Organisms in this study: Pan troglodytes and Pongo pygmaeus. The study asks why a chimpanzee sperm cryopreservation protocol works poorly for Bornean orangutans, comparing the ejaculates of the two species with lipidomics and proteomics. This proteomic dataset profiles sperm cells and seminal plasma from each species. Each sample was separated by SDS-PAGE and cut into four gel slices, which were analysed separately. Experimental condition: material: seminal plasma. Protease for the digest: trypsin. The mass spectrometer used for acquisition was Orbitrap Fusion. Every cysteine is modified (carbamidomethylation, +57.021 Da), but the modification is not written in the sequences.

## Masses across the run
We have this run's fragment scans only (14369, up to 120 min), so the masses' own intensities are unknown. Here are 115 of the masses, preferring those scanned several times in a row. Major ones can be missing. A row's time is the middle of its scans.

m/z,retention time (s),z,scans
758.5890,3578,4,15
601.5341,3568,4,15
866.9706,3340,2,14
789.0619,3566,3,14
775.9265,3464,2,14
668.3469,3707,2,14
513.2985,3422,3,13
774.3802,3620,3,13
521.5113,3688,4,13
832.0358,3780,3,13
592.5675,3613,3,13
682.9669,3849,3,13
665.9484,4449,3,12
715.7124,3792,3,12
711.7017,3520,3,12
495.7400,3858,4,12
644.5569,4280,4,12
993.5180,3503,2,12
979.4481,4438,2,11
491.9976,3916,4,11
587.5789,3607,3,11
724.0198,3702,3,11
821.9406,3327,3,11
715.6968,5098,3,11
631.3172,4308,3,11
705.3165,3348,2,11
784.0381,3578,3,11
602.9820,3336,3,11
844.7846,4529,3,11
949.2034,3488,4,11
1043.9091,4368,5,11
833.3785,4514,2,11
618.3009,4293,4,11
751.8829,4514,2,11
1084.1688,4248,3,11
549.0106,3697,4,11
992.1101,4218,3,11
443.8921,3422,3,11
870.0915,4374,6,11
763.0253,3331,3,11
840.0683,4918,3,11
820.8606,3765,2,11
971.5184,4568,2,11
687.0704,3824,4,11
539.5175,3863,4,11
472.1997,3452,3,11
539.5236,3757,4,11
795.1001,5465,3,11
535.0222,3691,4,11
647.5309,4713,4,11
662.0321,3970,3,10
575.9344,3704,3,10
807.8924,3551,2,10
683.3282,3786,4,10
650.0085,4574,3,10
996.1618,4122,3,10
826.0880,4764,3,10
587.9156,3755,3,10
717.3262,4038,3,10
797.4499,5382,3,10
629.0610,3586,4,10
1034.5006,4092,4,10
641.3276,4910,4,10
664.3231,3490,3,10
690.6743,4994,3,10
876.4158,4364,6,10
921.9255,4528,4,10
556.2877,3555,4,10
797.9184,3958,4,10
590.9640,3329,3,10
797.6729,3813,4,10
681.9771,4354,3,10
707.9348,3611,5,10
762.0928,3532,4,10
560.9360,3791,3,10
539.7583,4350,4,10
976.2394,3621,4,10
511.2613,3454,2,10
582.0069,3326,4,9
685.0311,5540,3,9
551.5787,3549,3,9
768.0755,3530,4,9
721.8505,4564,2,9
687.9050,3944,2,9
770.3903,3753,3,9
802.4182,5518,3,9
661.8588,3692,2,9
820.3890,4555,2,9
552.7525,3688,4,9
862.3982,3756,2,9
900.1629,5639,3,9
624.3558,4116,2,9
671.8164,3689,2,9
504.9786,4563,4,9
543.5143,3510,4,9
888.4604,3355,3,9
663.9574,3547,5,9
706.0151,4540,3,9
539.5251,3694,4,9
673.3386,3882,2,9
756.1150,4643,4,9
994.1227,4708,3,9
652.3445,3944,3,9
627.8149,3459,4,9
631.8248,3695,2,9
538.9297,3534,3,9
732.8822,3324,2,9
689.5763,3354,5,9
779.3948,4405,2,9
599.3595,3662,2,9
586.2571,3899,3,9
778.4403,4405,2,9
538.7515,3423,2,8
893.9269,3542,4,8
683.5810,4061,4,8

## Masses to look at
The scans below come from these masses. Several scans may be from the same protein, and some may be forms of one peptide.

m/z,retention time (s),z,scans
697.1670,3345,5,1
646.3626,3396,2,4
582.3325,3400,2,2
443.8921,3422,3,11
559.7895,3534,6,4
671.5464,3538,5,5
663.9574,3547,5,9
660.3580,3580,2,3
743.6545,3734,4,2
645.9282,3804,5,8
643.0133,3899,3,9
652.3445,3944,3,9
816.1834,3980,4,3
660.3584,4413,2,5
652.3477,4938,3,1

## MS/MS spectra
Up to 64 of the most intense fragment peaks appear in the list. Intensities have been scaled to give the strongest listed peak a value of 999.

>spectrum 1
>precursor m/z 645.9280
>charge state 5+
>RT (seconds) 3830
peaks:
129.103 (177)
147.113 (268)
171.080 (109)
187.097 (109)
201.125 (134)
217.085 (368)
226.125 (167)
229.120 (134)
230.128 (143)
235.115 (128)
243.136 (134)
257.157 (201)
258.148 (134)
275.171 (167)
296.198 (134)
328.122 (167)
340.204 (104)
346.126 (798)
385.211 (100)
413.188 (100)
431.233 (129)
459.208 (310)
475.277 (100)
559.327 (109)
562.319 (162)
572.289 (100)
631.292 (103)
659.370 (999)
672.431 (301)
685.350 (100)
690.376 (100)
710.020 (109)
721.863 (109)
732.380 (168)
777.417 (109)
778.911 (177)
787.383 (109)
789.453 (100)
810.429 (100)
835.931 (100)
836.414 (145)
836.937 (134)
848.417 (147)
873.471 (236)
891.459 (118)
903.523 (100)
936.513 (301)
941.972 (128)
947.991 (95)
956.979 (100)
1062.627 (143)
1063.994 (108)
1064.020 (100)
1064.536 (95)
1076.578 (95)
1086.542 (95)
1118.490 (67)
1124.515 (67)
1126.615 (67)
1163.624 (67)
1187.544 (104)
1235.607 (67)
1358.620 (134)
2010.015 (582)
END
Interpreted peaks:
y1 +K	147.113
y2 +Q	275.171
y5 +STV	562.319
y6 +P	659.370
y8 +DV	873.471
y15^2+	835.931
y22^3+	810.429
b2 +TD	217.085
b3 +E	346.126
b4 +L	459.208
b19^2+	1064.020
y1-H2O	129.103
y2-NH3	258.148
int(VPST)	385.211
Assignment: TDELPQLVTLPHPNLHGPEILDVPSTVQK with a calcium ion in place of two protons (+37.947 Da); the site is not settled 40% or other 60%
Protein: Fibronectin (FN1, A0A6D2WFV4), if the peptide is right

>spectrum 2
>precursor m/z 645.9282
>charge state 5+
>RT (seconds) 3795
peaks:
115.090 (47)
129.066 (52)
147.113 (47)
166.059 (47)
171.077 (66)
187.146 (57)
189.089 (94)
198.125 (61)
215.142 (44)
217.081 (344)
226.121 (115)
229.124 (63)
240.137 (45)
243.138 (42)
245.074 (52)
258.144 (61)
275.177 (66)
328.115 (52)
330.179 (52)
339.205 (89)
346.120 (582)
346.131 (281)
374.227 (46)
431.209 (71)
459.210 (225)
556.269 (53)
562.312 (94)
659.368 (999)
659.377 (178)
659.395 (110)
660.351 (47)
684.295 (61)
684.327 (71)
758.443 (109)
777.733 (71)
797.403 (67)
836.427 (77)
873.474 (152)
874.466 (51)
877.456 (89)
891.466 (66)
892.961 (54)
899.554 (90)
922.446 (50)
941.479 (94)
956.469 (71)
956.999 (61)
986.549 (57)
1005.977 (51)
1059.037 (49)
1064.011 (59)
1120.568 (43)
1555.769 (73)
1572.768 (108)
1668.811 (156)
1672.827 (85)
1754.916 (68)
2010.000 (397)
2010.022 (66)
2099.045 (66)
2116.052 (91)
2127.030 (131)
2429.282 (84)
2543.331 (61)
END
Interpreted peaks:
y1 +K	147.113
y2 +Q	275.177
y5 +STV	562.312
y6 +P	659.368
y7 +V	758.443
y8 +D	873.474
y9 +L	986.549
y16^2+	892.961
y17^2+ +P	941.479
y19 +PH	2116.052
y22 +VTL	2429.282
b2 +TD	217.081
b3 +E	346.120
b4 +L	459.210
b5 +P	556.269
b6 +Q	684.327
b7 +L	797.403
b19	2127.030
b19^2+	1064.011
b20^2+ +I	1120.568
y2-NH3	258.144
y19-NH3	2099.045
b3-H2O	328.115
a2	189.089
int(PQ-CO)	198.125
int(PQ)	226.121
int(LPQ)	339.205
Assignment: TDELPQLVTLPHPNLHGPEILDVPSTVQK plus a calcium ion in place of two protons (+37.947 Da), site not determined 90%
Protein: Fibronectin (FN1, A0A6D2WFV4)

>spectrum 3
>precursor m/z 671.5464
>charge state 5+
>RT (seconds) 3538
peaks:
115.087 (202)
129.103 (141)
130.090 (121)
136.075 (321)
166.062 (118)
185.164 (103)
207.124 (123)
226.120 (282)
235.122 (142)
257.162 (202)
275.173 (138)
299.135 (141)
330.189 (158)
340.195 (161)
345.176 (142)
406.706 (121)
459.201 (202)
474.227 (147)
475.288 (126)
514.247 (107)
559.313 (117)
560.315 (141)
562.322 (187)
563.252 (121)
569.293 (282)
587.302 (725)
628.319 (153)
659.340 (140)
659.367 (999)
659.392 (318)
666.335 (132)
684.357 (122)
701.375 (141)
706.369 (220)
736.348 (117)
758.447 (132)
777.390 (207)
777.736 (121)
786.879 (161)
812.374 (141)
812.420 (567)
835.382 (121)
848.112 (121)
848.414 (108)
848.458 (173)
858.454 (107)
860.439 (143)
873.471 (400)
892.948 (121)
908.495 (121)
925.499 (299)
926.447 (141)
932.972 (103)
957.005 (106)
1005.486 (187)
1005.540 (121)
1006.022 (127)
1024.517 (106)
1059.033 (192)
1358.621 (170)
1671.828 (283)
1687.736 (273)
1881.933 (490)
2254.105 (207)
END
Compared with scan 2, this peptide measures about 128.09 Da heavier. Recurring here: scan 2's y2, y5, y6, y7 and y16^2+. Shifted by that mass: scan 2's b2 to 345.176 (b3 here), b4 to 587.302 (b5 here), b5 to 684.357 (b6 here), b6 to 812.420 (b7 here), b7 to 925.499 (b8 here).
Interpreted peaks:
y2 +QK	275.173
y4 +TV	475.288
y5 +S	562.322
y6 +P	659.367
y6^2+	330.189
y7 +V	758.447
y9 +LD[+37.9469]	1024.517
y10^2+ +I	569.293
y16^2+	892.948
y17 +P	1881.933
y21^3+	777.390
y23^3+ +LV	848.112
b3 +KTD	345.176
b4 +E	474.227
b5 +L	587.302
b6 +P	684.357
b7 +Q	812.420
b7^2+	406.706
b8 +L	925.499
y1-H2O	129.103
y2-H2O	257.162
y17-NH3^2+	932.972
b6-H2O	666.335
a5	559.313
int(PQ)	226.120
Assignment: KTDELPQLVTLPHPNLHGPEILDVPSTVQK with a calcium ion in place of two protons (+37.947 Da) (unlocalised) 90%
Protein: Fibronectin (FN1, A0A6D2WFV4)

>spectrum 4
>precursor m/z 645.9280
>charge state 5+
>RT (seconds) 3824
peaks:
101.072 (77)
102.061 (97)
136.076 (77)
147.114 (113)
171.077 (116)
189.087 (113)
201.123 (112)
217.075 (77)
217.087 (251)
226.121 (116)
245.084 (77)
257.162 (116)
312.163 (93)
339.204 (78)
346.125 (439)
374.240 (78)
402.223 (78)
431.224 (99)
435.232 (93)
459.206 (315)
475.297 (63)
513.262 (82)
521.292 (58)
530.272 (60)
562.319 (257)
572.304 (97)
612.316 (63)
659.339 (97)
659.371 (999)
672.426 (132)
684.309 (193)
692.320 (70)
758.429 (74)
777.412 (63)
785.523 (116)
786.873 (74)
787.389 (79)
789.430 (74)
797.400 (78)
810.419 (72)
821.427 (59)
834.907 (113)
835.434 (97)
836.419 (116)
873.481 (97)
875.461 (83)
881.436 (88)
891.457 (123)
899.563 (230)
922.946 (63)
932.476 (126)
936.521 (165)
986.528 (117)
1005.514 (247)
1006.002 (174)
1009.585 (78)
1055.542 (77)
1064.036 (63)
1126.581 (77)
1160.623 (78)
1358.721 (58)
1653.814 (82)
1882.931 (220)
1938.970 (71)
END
Interpreted peaks:
y1 +K	147.114
y3 +VQ	374.240
y4 +T	475.297
y5 +S	562.319
y6 +P	659.371
y7 +V	758.429
y8 +D	873.481
y21^3+	777.412
y22^3+ +V	810.419
b3 +TDE	346.125
b4 +L	459.206
b6 +PQ	684.309
b7 +L	797.400
b19^2+	1064.036
y2-H2O	257.162
y15-NH3	1653.814
y17-H2O^2+	932.476
a2	189.087
int(LPQ)	339.204
imm. Q	101.072
Assignment: TDELPQLVTLPHPNLHGPEILDVPSTVQK with a potassium ion in place of a proton (+37.956 Da) (unlocalised) 40% or other 60%
Protein: Fibronectin (FN1, A0A6D2WFV4), if the peptide is right

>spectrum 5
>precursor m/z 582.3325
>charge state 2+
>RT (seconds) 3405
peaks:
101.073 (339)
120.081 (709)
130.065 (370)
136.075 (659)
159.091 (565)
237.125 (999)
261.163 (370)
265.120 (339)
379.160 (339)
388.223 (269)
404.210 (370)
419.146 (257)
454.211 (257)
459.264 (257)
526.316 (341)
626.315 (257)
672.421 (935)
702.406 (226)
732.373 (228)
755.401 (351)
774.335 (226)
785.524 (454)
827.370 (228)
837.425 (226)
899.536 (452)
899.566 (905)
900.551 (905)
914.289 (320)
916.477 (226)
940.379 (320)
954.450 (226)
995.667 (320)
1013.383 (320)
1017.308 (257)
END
Interpreted peaks:
y6	672.421
y7 +I	785.524
y8 +N	899.566
b2 +TY	265.120
b3 +N	379.160
a2	237.125
imm. Y	136.075
Assignment: TYNIIVEALK 35% or other 65%
Protein: Fibronectin (FN1, A0A6D2WFV4), if the peptide is right

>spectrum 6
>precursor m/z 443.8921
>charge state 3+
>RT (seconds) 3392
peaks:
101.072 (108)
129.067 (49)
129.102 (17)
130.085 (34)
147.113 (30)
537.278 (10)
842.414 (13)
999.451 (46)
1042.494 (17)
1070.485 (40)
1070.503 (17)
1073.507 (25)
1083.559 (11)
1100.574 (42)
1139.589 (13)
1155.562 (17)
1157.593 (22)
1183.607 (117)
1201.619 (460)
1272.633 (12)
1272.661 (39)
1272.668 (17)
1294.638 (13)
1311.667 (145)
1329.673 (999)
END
Interpreted peaks:
y1 +K	147.113
y9	1100.574
y10 +T	1201.619
y11 +A	1272.661
b2 +GA	129.067
b9	999.451
b10 +A	1070.485
y1-H2O	129.102
y1-NH3	130.085
y9-NH3	1083.559
y10-H2O	1183.607
a2	101.072
a10	1042.494
precursor	1329.673
Assignment: GATYNIIVEALK, carrying a calcium ion in place of two protons (+37.947 Da) at an undetermined site 90%
Protein: Fibronectin (FN1, A0A6D2WFV4)

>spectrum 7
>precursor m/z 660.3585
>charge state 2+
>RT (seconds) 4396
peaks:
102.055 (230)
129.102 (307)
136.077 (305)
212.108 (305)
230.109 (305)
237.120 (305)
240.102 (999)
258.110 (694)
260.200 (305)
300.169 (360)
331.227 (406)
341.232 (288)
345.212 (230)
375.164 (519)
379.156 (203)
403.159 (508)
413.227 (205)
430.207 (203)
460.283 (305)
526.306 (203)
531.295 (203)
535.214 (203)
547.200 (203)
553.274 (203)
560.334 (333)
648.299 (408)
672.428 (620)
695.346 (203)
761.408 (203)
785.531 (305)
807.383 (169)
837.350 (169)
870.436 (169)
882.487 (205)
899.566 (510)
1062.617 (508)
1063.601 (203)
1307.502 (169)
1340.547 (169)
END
Interpreted peaks:
y2 +LK	260.200
y4 +EA	460.283
y6 +IV	672.428
y8 +NI	899.566
y9 +Y	1062.617
b3 +[+27.9949]-GAT	258.110
b5 +YN	535.214
b6 +I	648.299
y1-H2O	129.102
b3-H2O	240.102
b4-H2O	403.159
a3	230.109
imm. E	102.055
imm. Y	136.077
Assignment: [+27.9949]-GATYNIIVEALK 80% or GAT[+27.9949]YNIIVEALK 10%
Protein: Fibronectin (FN1, A0A6D2WFV4)

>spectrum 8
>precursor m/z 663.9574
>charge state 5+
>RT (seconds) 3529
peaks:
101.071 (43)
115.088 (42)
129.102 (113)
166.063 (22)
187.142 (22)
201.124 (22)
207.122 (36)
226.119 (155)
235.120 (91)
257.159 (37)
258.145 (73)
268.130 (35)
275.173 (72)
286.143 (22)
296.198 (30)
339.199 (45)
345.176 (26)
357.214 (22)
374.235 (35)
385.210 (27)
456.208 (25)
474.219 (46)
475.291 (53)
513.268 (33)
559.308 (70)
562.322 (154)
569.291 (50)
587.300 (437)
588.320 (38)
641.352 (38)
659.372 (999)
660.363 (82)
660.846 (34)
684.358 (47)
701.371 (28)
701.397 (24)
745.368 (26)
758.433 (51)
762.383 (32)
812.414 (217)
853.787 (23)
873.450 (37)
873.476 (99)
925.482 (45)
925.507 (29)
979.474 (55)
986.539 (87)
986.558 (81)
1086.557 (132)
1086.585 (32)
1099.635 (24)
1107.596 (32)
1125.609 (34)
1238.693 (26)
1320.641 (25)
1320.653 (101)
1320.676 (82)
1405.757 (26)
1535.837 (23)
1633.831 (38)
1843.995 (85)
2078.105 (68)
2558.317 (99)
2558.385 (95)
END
Compared with scan 3, the neutral mass is about 37.94 Da lighter. The peaks in common include scan 3's b6, b7, b8, y2, y4, y5, y6 and y7. Moved by the same mass: that scan's y9 to 986.558, y17 to 1843.995.
Interpreted peaks:
y2 +QK	275.173
y3 +V	374.235
y4 +T	475.291
y5 +S	562.322
y6 +P	659.372
y7 +V	758.433
y8 +D	873.476
y9 +L	986.558
y10 +I	1099.635
y17	1843.995
y19 +PH	2078.105
b3 +KTD	345.176
b4 +E	474.219
b5 +L	587.300
b6 +P	684.358
b7 +Q	812.414
b8 +L	925.507
b10 +VT	1125.609
b11 +L	1238.693
b23	2558.385
y1-H2O	129.102
y2-H2O	257.159
y2-NH3	258.145
y3-NH3	357.214
y6-H2O	641.352
b4-H2O	456.208
b5-H2O	569.291
b10-H2O	1107.596
a5	559.308
precursor-H2O^5+	660.363
int(VT)	201.124
int(PH-CO)	207.122
int(PQ)	226.119
int(PH)	235.120
int(VPST)	385.210
int(PSTVQ)	513.268
imm. Q	101.071
Assignment: KTDELPQLVTLPHPNLHGPEILDVPSTVQK 99%
Protein: Fibronectin (FN1, A0A6D2WFV4)

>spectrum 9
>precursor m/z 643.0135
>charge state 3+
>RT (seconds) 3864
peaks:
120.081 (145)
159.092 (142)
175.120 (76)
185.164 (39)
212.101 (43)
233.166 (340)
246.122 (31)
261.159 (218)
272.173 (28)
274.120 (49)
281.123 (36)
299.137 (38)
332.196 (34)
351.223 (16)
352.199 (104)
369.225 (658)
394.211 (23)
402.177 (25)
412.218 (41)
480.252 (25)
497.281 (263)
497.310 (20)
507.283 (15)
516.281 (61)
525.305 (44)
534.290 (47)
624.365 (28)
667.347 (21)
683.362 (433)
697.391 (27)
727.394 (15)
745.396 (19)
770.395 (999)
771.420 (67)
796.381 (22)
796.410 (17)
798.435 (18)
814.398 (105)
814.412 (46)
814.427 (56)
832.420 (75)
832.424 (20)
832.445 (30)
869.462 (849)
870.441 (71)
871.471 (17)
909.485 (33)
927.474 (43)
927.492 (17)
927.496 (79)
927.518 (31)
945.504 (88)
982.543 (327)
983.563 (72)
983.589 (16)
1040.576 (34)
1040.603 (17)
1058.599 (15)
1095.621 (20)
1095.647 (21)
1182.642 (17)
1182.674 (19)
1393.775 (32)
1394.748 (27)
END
Interpreted peaks:
y1 +R	175.120
y2 +P	272.173
y3 +P	369.225
y4 +Q	497.281
y5 +W	683.362
y6 +S	770.395
y7 +V	869.462
y8 +L	982.543
y9 +L	1095.621
y10 +S	1182.674
y12 +PN	1393.775
y12^2+	697.391
y14^2+ +TT	798.435
b2 +FL	261.159
b3 +A	332.196
b5 +TT	534.290
b7 +PN	745.396
b8 +S	832.420
b9 +L	945.504
b10 +L	1058.599
y3-NH3	352.199
y4-NH3	480.252
b5-H2O	516.281
b8-H2O	814.412
b9-H2O	927.492
b10-H2O	1040.576
a2	233.166
int(PN)	212.101
int(SW-CO)	246.122
int(SW)	274.120
int(PNS-H2O)	281.123
int(PNS)	299.137
int(SWQ)	402.177
int(PNSL)	412.218
int(PNSLL)	525.305
imm. F	120.081
imm. W	159.092
Assignment: FLATTPNSLLVSWQPPR 99%
Protein: Fibronectin (FN1, A0A6D2WFV4)

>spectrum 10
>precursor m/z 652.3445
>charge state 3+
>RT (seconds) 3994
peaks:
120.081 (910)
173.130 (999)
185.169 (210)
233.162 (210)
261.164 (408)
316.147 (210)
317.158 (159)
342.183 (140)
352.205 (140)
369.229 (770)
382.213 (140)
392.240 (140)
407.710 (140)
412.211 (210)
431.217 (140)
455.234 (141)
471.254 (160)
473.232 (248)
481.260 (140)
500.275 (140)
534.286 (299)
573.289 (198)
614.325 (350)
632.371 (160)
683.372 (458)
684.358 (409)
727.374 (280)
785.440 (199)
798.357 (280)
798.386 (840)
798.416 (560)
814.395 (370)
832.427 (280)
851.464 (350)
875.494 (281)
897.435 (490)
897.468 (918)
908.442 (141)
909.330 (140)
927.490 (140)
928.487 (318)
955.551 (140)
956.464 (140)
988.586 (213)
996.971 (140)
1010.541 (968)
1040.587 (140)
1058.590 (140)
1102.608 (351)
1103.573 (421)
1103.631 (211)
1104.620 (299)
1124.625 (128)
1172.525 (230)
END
Relative to scan 9, this peptide measures about 27.99 Da heavier. Recurring here: scan 9's b2, b5, b8, b10, y3 and y5. Shifted by that mass: that scan's y6 to 798.386, y7 to 897.468, y8 to 1010.541.
Interpreted peaks:
y3 +PPR	369.229
y5 +WQ	683.372
y5^2+	342.183
y6 +S[+27.9949]	798.386
y7 +V	897.468
y8 +L	1010.541
b2 +FL	261.164
b5 +ATT	534.286
b8 +PNS	832.427
b10 +LL	1058.590
y3-NH3	352.205
b7-H2O	727.374
b8-H2O	814.395
b9-H2O	927.490
b9-NH3	928.487
b10-H2O	1040.587
a2	233.162
imm. F	120.081
Assignment: FLATTPNSLLVS[+27.9949]WQPPR 90%
Protein: Fibronectin (FN1, A0A6D2WFV4)

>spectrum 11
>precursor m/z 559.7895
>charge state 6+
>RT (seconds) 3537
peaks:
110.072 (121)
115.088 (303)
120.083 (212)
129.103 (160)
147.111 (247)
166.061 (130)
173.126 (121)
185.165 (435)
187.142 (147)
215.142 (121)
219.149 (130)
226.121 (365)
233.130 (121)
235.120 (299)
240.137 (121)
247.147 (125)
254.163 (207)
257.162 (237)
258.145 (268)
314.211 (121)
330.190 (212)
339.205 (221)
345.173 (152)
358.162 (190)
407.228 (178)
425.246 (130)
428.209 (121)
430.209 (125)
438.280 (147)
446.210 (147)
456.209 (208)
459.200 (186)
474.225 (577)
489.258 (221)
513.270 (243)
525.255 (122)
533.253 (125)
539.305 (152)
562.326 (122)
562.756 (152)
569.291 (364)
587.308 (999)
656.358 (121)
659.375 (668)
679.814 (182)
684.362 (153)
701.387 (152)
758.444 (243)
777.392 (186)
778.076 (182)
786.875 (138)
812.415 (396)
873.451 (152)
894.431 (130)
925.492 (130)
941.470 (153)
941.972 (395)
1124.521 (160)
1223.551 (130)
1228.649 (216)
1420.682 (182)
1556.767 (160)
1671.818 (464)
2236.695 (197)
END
The same neutral mass as scan 3, at another charge and at about the same time. Recurring here: that scan's b7, b8, y5, y6, y6^2+, y7, y10^2+ and y21^3+.
Interpreted peaks:
y1 +K	147.111
y5	562.326
y6 +P	659.375
y6^2+	330.190
y7 +V	758.444
y8^2+ +D[+37.9469]	456.209
y10^2+ +IL	569.291
y13 +GPE	1420.682
y17^2+	941.470
y21^3+	777.392
b3 +KTD	345.173
b4 +E	474.225
b5 +L	587.308
b6 +P	684.362
b7 +Q	812.415
b8 +L	925.492
y1-H2O	129.103
y2-H2O	257.162
y2-NH3	258.145
a6	656.358
int(DEL)	358.162
int(PSTVQ)	513.270
imm. H	110.072
Assignment: KTDELPQLVTLPHPNLHGPEILDVPSTVQK with a calcium ion in place of two protons (+37.947 Da) (unlocalised) 90%
Protein: Fibronectin (FN1, A0A6D2WFV4)

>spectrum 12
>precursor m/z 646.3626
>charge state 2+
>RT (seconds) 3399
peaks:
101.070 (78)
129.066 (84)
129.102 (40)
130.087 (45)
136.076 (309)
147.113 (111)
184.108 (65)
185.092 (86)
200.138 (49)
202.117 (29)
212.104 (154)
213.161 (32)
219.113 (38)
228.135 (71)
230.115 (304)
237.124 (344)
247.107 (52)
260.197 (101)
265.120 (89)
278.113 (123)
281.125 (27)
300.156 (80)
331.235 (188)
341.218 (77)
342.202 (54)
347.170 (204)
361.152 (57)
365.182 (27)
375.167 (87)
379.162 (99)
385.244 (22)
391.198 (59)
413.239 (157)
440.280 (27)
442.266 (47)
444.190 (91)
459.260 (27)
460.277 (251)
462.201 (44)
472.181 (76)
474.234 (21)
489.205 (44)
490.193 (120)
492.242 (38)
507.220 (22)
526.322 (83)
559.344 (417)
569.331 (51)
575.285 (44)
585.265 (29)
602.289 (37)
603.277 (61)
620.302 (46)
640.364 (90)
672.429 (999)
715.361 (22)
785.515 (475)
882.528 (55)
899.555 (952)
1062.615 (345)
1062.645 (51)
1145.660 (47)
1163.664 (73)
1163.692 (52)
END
Against scan 6, the neutral mass is about 37.94 Da lighter. Shared peaks include scan 6's b2 and y1. Moved by the same mass: scan 6's y9 to 1062.615, y10 to 1163.664.
Interpreted peaks:
y1 +K	147.113
y2 +L	260.197
y3 +A	331.235
y4 +E	460.277
y5 +V	559.344
y6 +I	672.429
y7 +I	785.515
y8 +N	899.555
y9 +Y	1062.615
y10 +T	1163.664
b2 +GA	129.066
b3 +T	230.115
b5 +YN	507.220
b6 +I	620.302
y1-H2O	129.102
y1-NH3	130.087
y4-H2O	442.266
y8-NH3	882.528
y10-H2O	1145.660
b3-H2O	212.104
b4-H2O	375.167
b5-H2O	489.205
b5-NH3	490.193
b6-H2O	602.289
b6-NH3	603.277
a2	101.070
a3	202.117
int(NI-CO)	200.138
int(IV)	213.161
int(NI)	228.135
int(TY-CO)	237.124
int(TY-H2O)	247.107
int(TY)	265.120
int(YN)	278.113
int(VEA)	300.156
int(NII)	341.218
int(IVE)	342.202
int(TYN-H2O)	361.152
int(TYN)	379.162
int(YNI)	391.198
int(IVEA)	413.239
int(TYNI)	492.242
imm. Y	136.076
Assignment: GATYNIIVEALK 99%
Protein: Fibronectin (FN1, A0A6D2WFV4)

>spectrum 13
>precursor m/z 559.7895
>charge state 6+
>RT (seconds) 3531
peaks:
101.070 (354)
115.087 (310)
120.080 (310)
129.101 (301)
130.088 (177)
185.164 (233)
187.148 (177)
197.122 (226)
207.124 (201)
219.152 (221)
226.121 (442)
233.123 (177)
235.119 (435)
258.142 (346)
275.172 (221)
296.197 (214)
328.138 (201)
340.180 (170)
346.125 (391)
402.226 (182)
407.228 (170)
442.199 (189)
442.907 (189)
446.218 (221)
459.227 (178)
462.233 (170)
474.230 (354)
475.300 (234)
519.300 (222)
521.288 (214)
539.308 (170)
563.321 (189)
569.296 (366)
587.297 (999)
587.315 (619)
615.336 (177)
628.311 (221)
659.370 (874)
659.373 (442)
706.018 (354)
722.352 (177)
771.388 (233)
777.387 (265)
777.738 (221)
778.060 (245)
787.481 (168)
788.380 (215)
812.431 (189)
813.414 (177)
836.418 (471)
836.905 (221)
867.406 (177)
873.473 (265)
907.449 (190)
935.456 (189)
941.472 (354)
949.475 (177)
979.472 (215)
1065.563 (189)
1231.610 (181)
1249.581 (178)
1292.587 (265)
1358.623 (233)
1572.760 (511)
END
Interpreted peaks:
y2 +QK	275.172
y6	659.373
y8 +DV	873.473
y17^2+	941.472
y19^3+ +PH	706.018
y21^3+ +TL	777.387
b5	587.297
b7 +PQ	812.431
b10^2+ +LVT	563.321
y1-H2O	129.101
y1-NH3	130.088
y2-NH3	258.142
y11-NH3	1249.581
b5-H2O	569.296
int(TDE)	346.125
int(PHPN)	446.218
imm. Q	101.070
Assignment: KTDELPQLVTLPHPNLHGPEILDVPSTVQK + a calcium ion in place of two protons (+37.947 Da) (site open) 40% or other 60%
Protein: Fibronectin (FN1, A0A6D2WFV4), if the peptide is right

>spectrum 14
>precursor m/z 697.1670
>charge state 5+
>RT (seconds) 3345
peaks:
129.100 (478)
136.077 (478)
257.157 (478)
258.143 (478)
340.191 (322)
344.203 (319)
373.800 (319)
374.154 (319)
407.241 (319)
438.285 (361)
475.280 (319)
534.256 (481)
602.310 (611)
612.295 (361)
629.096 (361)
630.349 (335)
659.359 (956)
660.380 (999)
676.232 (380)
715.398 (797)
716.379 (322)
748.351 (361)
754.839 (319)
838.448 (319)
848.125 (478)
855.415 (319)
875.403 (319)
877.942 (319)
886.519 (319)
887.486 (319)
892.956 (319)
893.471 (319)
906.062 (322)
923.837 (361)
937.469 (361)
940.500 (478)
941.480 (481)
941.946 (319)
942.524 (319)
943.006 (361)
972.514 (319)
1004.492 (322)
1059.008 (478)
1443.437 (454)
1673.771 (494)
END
Interpreted peaks:
y4	475.280
y16^2+	892.956
y17^2+ +P	941.480
y23^3+	848.125
b2^2+ +KK	129.100
b5 +TDE	602.310
b6 +L	715.398
b8 +PQ	940.500
y2-NH3	258.143
Assignment: KKTDELPQLVTLPHPNLHGPEILDVPSTVQK plus a calcium ion in place of two protons (+37.947 Da), site not determined 40% or other 60%
Protein: Fibronectin (FN1, A0A6D2WFV4), if the peptide is right

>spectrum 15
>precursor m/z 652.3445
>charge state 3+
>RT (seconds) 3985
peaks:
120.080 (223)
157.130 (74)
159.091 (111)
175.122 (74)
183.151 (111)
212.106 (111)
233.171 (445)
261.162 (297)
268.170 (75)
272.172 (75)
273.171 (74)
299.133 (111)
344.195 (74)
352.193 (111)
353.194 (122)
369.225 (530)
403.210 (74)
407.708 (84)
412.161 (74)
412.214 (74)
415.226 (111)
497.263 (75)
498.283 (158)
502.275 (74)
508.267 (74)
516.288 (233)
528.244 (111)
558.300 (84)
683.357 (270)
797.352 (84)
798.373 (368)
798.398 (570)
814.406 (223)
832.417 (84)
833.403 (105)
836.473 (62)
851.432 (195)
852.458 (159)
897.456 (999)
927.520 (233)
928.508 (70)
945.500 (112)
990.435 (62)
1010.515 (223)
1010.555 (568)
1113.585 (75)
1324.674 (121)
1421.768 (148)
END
Same precursor as scan 10 and at about the same time. Shared peaks include scan 10's b2, b8, y3, y5, y6, y7 and y8.
Interpreted peaks:
y1 +R	175.122
y2 +P	272.172
y3 +P	369.225
y5 +WQ	683.357
y6 +S[+27.9949]	798.398
y7 +V	897.456
y8 +L	1010.555
y12	1421.768
b2 +FL	261.162
b8	832.417
b9 +L	945.500
y3-NH3	352.193
y8-NH3^2+	497.263
b4-H2O	415.226
b5-H2O	516.288
b8-H2O	814.406
int(PNS)	299.133
imm. F	120.080
imm. W	159.091
Assignment: FLATTPNSLLVS[+27.9949]WQPPR 90%
Protein: Fibronectin (FN1, A0A6D2WFV4)

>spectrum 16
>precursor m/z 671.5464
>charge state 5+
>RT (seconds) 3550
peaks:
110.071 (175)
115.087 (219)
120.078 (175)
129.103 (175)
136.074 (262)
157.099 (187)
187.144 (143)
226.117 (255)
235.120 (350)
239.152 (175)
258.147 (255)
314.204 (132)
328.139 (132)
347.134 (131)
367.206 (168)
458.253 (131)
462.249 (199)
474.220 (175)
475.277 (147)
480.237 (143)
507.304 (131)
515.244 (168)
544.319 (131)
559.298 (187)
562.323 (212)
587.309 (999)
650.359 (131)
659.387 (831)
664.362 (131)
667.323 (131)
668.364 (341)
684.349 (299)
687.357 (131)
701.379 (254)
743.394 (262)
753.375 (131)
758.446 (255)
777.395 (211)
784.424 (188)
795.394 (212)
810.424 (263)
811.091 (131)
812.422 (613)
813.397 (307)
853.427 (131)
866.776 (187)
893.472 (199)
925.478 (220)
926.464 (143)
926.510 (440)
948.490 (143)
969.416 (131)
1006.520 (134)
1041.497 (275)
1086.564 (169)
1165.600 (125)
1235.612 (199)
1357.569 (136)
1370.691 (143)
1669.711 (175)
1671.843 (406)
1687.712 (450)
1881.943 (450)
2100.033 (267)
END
Interpreted peaks:
y5	562.323
y7 +VP	758.446
y17	1881.943
y21^2+	1165.600
y21^3+	777.395
y22^3+ +V	810.424
b4	474.220
b5 +L	587.309
b6 +P	684.349
b7 +Q	812.422
b18^3+	664.362
y1-H2O	129.103
y2-NH3	258.147
y4-NH3	458.253
y5-H2O	544.319
b6-NH3	667.323
b7-NH3	795.394
b12-H2O^2+	659.387
a7	784.424
int(HPNL)	462.249
int(PHPNL)	559.298
imm. H	110.071
Assignment: KTDELPQLVTLPHPNLHGPEILDVPSTVQK, carrying a calcium ion in place of two protons (+37.947 Da) at an undetermined site 40% or other 60%
Protein: Fibronectin (FN1, A0A6D2WFV4), if the peptide is right

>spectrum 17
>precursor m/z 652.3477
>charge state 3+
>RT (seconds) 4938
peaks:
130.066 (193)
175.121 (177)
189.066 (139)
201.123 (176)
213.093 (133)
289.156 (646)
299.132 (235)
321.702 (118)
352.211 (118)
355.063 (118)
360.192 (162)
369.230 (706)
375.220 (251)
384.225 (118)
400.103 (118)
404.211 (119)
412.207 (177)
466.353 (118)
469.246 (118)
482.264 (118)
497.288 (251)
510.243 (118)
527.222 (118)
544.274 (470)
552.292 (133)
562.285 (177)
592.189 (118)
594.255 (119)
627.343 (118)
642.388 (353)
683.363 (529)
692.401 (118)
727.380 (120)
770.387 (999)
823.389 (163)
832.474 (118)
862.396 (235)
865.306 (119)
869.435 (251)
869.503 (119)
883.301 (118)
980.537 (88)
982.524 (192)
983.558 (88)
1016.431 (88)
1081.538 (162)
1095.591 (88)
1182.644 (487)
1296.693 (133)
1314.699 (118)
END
The same precursor as scan 15, but 16 min later. A modification may sit on another residue here, which would move the fragments between the two sites. Shared peaks include scan 15's y1, y3 and y5.
Interpreted peaks:
y1 +R	175.121
y3 +PP	369.230
y4 +Q	497.288
y5 +W	683.363
y6 +S	770.387
y10	1182.644
y11 +N	1296.693
b2 +[+27.9949]-FL	289.156
b3 +A	360.192
b5 +TT	562.285
b5-H2O	544.274
int(SL)	201.123
Assignment: [+27.9949]-FLATTPNSLLVSWQPPR 85% or other 15%
Protein: Fibronectin (FN1, A0A6D2WFV4)

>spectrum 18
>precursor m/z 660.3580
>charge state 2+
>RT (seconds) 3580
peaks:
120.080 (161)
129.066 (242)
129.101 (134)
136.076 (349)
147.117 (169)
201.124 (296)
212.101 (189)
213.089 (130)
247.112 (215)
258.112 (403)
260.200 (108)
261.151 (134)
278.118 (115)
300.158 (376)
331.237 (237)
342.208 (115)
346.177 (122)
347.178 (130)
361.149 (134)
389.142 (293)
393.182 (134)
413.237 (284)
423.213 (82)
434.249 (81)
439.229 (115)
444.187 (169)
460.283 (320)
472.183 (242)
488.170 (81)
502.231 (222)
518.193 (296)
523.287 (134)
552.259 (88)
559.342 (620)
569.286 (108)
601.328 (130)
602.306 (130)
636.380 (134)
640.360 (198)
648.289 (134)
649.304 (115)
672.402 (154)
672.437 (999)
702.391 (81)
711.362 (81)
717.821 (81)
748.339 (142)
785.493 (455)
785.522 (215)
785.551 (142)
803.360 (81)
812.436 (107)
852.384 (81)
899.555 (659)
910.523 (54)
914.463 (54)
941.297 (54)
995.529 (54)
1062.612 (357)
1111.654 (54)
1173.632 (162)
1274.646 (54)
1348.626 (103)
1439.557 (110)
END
Compared with scan 12, this peptide measures about 27.99 Da heavier. Shared peaks include that scan's y2, y3, y4, y5, y6, y7, y8 and y9. Moved by the same mass: scan 12's b3 to 258.112, b6 to 648.289.
Interpreted peaks:
y1 +K	147.117
y2 +L	260.200
y3 +A	331.237
y4 +E	460.283
y5 +V	559.342
y6 +I	672.437
y7 +I	785.522
y8 +N	899.555
y9 +Y	1062.612
b2 +GA	129.066
b3 +T[+27.9949]	258.112
b6 +YNI	648.289
b11	1173.632
b5-NH3	518.193
int(YN)	278.118
int(VEA)	300.158
int(IVE)	342.208
imm. Y	136.076
Assignment: GAT[+27.9949]YNIIVEALK 85% or [+27.9949]-GATYNIIVEALK 5%
Protein: Fibronectin (FN1, A0A6D2WFV4)

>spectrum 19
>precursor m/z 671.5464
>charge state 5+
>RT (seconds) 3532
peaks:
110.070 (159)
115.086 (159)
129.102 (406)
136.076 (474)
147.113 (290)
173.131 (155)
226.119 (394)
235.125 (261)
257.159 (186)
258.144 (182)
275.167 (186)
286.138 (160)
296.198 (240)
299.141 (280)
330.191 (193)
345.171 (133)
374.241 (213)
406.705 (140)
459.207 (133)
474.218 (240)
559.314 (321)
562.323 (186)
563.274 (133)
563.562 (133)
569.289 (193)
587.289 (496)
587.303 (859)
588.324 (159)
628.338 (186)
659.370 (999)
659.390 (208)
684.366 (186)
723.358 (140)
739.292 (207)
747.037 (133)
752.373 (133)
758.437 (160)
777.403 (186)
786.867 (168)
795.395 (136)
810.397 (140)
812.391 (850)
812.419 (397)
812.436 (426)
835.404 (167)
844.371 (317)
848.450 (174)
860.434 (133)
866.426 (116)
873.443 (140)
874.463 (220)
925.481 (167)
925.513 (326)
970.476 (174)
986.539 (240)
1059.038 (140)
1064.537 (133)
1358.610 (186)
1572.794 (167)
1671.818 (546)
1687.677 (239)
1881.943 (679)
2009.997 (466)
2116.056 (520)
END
Same precursor as scan 3 and at about the same time. A modification may sit on another residue here, which would move the fragments between the two sites. Recurring here: that scan's b8, y2, y5, y6, y6^2+, y7, y17 and y21^3+.
Interpreted peaks:
y1 +K	147.113
y2 +Q	275.167
y3 +V	374.241
y5 +ST	562.323
y6 +P	659.370
y6^2+	330.191
y7 +V	758.437
y9 +LD	986.539
y17	1881.943
y19 +PH	2116.056
y21^3+ +TL	777.403
b3 +KTD	345.171
b4 +E	474.218
b5 +L	587.303
b6 +P	684.366
b7 +Q	812.419
b7^2+	406.705
b8 +L	925.513
b20^3+	752.373
y1-H2O	129.102
y2-H2O	257.159
y2-NH3	258.144
b5-H2O	569.289
b7-NH3	795.395
a5	559.314
int(PQ)	226.119
int(PST)	286.138
int(TDEL)	459.207
imm. H	110.070
Assignment: KTDELPQLVTLPHPNLHGPEILDVPSTVQK with a calcium ion in place of two protons (+37.947 Da) (unlocalised) 90%
Protein: Fibronectin (FN1, A0A6D2WFV4)

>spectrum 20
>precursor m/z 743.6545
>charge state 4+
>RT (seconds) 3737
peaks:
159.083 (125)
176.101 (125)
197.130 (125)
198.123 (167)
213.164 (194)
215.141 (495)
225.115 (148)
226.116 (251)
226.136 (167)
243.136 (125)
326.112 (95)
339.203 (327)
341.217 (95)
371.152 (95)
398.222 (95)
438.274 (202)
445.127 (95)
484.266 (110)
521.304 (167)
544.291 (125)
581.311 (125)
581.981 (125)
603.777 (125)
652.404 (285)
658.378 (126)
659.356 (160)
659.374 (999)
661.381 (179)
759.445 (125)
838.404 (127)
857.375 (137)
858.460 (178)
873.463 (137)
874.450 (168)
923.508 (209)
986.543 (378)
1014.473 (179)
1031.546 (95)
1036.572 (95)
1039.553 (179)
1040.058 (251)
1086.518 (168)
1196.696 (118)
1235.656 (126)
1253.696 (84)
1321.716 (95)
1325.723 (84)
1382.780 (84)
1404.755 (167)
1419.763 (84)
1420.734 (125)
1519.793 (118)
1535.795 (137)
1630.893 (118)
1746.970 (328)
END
Compared with scan 8, this peptide measures about 344.16 Da lighter. The peaks in common include scan 8's y6, y8 and y9. Moved by the same mass: that scan's b5 to 243.136 (b2 here).
Interpreted peaks:
y6	659.374
y8 +DV	873.463
y9 +L	986.543
y12 +PEI	1325.723
y13 +G	1382.780
y14 +H	1519.793
y16 +NL	1746.970
y19^2+ +PHP	1039.553
b2 +EL	243.136
b16^3+	581.981
b12-H2O	1321.716
b26-NH3^2+	1404.755
a2	215.141
int(LPQ)	339.203
int(QLV)	341.217
int(PQLVTL)	652.404
y19^2+ 13C	1040.058
Assignment: ELPQLVTLPHPNLHGPEILDVPSTVQK 90%
Protein: Fibronectin (FN1, A0A6D2WFV4)

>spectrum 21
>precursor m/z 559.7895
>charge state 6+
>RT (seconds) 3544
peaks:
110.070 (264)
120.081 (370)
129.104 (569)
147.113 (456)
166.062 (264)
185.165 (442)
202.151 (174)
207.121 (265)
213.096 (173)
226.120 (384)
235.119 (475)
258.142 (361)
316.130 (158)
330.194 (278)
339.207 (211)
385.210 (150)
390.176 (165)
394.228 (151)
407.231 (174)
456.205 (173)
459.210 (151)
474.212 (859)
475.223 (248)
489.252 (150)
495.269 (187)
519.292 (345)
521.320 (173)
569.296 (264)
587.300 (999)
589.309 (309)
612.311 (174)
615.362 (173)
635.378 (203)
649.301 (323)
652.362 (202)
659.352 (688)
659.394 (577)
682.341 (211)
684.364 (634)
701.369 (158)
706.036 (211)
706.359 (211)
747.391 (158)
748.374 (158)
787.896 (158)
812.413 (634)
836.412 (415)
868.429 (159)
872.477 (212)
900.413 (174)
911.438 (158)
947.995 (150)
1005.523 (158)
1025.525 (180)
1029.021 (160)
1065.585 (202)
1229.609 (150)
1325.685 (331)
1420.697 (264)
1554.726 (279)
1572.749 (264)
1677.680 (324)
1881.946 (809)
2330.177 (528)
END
Interpreted peaks:
y1 +K	147.113
y6^2+	330.194
y8^2+ +D[+37.9469]V	456.205
y10^2+ +IL	569.296
y12^2+ +PE	682.341
y13 +G	1420.697
y17	1881.946
y21	2330.177
b4	474.212
b5 +L	587.300
b6 +P	684.364
b7 +Q	812.413
y1-H2O	129.104
y2-NH3	258.142
a2	202.151
int(VPST)	385.210
int(TDEL)	459.210
imm. H	110.070
Assignment: KTDELPQLVTLPHPNLHGPEILDVPSTVQK with a calcium ion in place of two protons (+37.947 Da); the site is not settled 40% or other 60%
Protein: Fibronectin (FN1, A0A6D2WFV4), if the peptide is right

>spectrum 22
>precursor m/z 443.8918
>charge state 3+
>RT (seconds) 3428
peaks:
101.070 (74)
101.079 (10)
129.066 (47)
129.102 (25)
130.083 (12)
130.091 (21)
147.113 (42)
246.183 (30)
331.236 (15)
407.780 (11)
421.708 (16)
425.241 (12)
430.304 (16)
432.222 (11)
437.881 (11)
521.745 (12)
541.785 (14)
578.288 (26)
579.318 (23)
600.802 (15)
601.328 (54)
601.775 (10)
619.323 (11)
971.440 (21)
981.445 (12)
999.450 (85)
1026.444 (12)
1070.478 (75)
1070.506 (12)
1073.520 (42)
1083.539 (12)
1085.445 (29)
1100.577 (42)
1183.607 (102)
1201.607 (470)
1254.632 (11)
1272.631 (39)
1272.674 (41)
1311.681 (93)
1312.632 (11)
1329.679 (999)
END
Same precursor as scan 6. Shared peaks include that scan's b2, b9, b10, y1, y9 and y10.
Interpreted peaks:
y1 +K	147.113
y3 +AL	331.236
y9	1100.577
y10 +T	1201.607
y11 +A	1272.631
b2 +GA	129.066
b9	999.450
b10 +A	1070.478
y1-H2O	129.102
y9-NH3	1083.539
y9-H2O^2+	541.785
y10-H2O	1183.607
y11-H2O	1254.632
b9-H2O	981.445
a2	101.070
precursor	1329.679
Assignment: GATYNIIVEALK with a calcium ion in place of two protons (+37.947 Da); the site is not settled 90%
Protein: Fibronectin (FN1, A0A6D2WFV4)

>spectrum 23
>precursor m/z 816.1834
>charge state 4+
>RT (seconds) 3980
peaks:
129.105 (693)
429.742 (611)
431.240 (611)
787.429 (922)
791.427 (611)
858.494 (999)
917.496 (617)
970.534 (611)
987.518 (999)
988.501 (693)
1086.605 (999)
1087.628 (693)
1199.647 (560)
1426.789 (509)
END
Interpreted peaks:
y3 +QQR	431.240
y6 +LKD	787.429
y7 +A	858.494
y7^2+	429.742
y8 +E	987.518
y9 +V	1086.605
y12 +NII	1426.789
y30^4+	791.427
Assignment: VPGTSTSATLTGLTRGATYNIIVEALKDQQR 60% or other 40%
Protein: Fibronectin (FN1, A0A6D2WFV4), if the peptide is right

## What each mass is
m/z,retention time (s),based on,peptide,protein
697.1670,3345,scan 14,KKTDELPQLVTLPHPNLHGPEILDVPSTVQK + a calcium ion in place of two protons (+37.947 Da) (site open) (only a guess),"FN1, if the peptide is right"
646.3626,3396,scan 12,GATYNIIVEALK,FN1
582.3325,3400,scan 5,TYNIIVEALK (only a guess),"FN1, if the peptide is right"
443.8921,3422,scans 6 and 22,"GATYNIIVEALK plus a calcium ion in place of two protons (+37.947 Da), site not determined",FN1
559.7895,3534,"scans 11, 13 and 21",KTDELPQLVTLPHPNLHGPEILDVPSTVQK with a calcium ion in place of two protons (+37.947 Da) (unlocalised),FN1
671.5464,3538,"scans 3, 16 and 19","KTDELPQLVTLPHPNLHGPEILDVPSTVQK and a calcium ion in place of two protons (+37.947 Da), position not fixed by the fragments",FN1
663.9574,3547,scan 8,KTDELPQLVTLPHPNLHGPEILDVPSTVQK,FN1
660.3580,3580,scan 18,GAT[+27.9949]YNIIVEALK (site uncertain),FN1
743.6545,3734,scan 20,ELPQLVTLPHPNLHGPEILDVPSTVQK,FN1
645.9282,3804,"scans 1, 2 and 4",TDELPQLVTLPHPNLHGPEILDVPSTVQK with a calcium ion in place of two protons (+37.947 Da); the site is not settled,FN1
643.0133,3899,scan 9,FLATTPNSLLVSWQPPR,FN1
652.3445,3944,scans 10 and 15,FLATTPNSLLVS[+27.9949]WQPPR,FN1
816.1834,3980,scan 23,VPGTSTSATLTGLTRGATYNIIVEALKDQQR (uncertain),"FN1, if the peptide is right"
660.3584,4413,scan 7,[+27.9949]-GATYNIIVEALK (site uncertain),FN1
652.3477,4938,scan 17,[+27.9949]-FLATTPNSLLVSWQPPR,FN1

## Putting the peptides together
- Scans 2, 3, 6, 7, 8, 9, 10, 11, 12, 15, 17, 18, 19, 20 and 22: 5 peptides of Fibronectin (FN1, A0A6D2WFV4). These scans cover residues 2002-2018, 2081-2110 and 2256-2267 of its 2477 residues. Scans 1, 4, 5, 13, 14, 16, 21 and 23 may belong here too.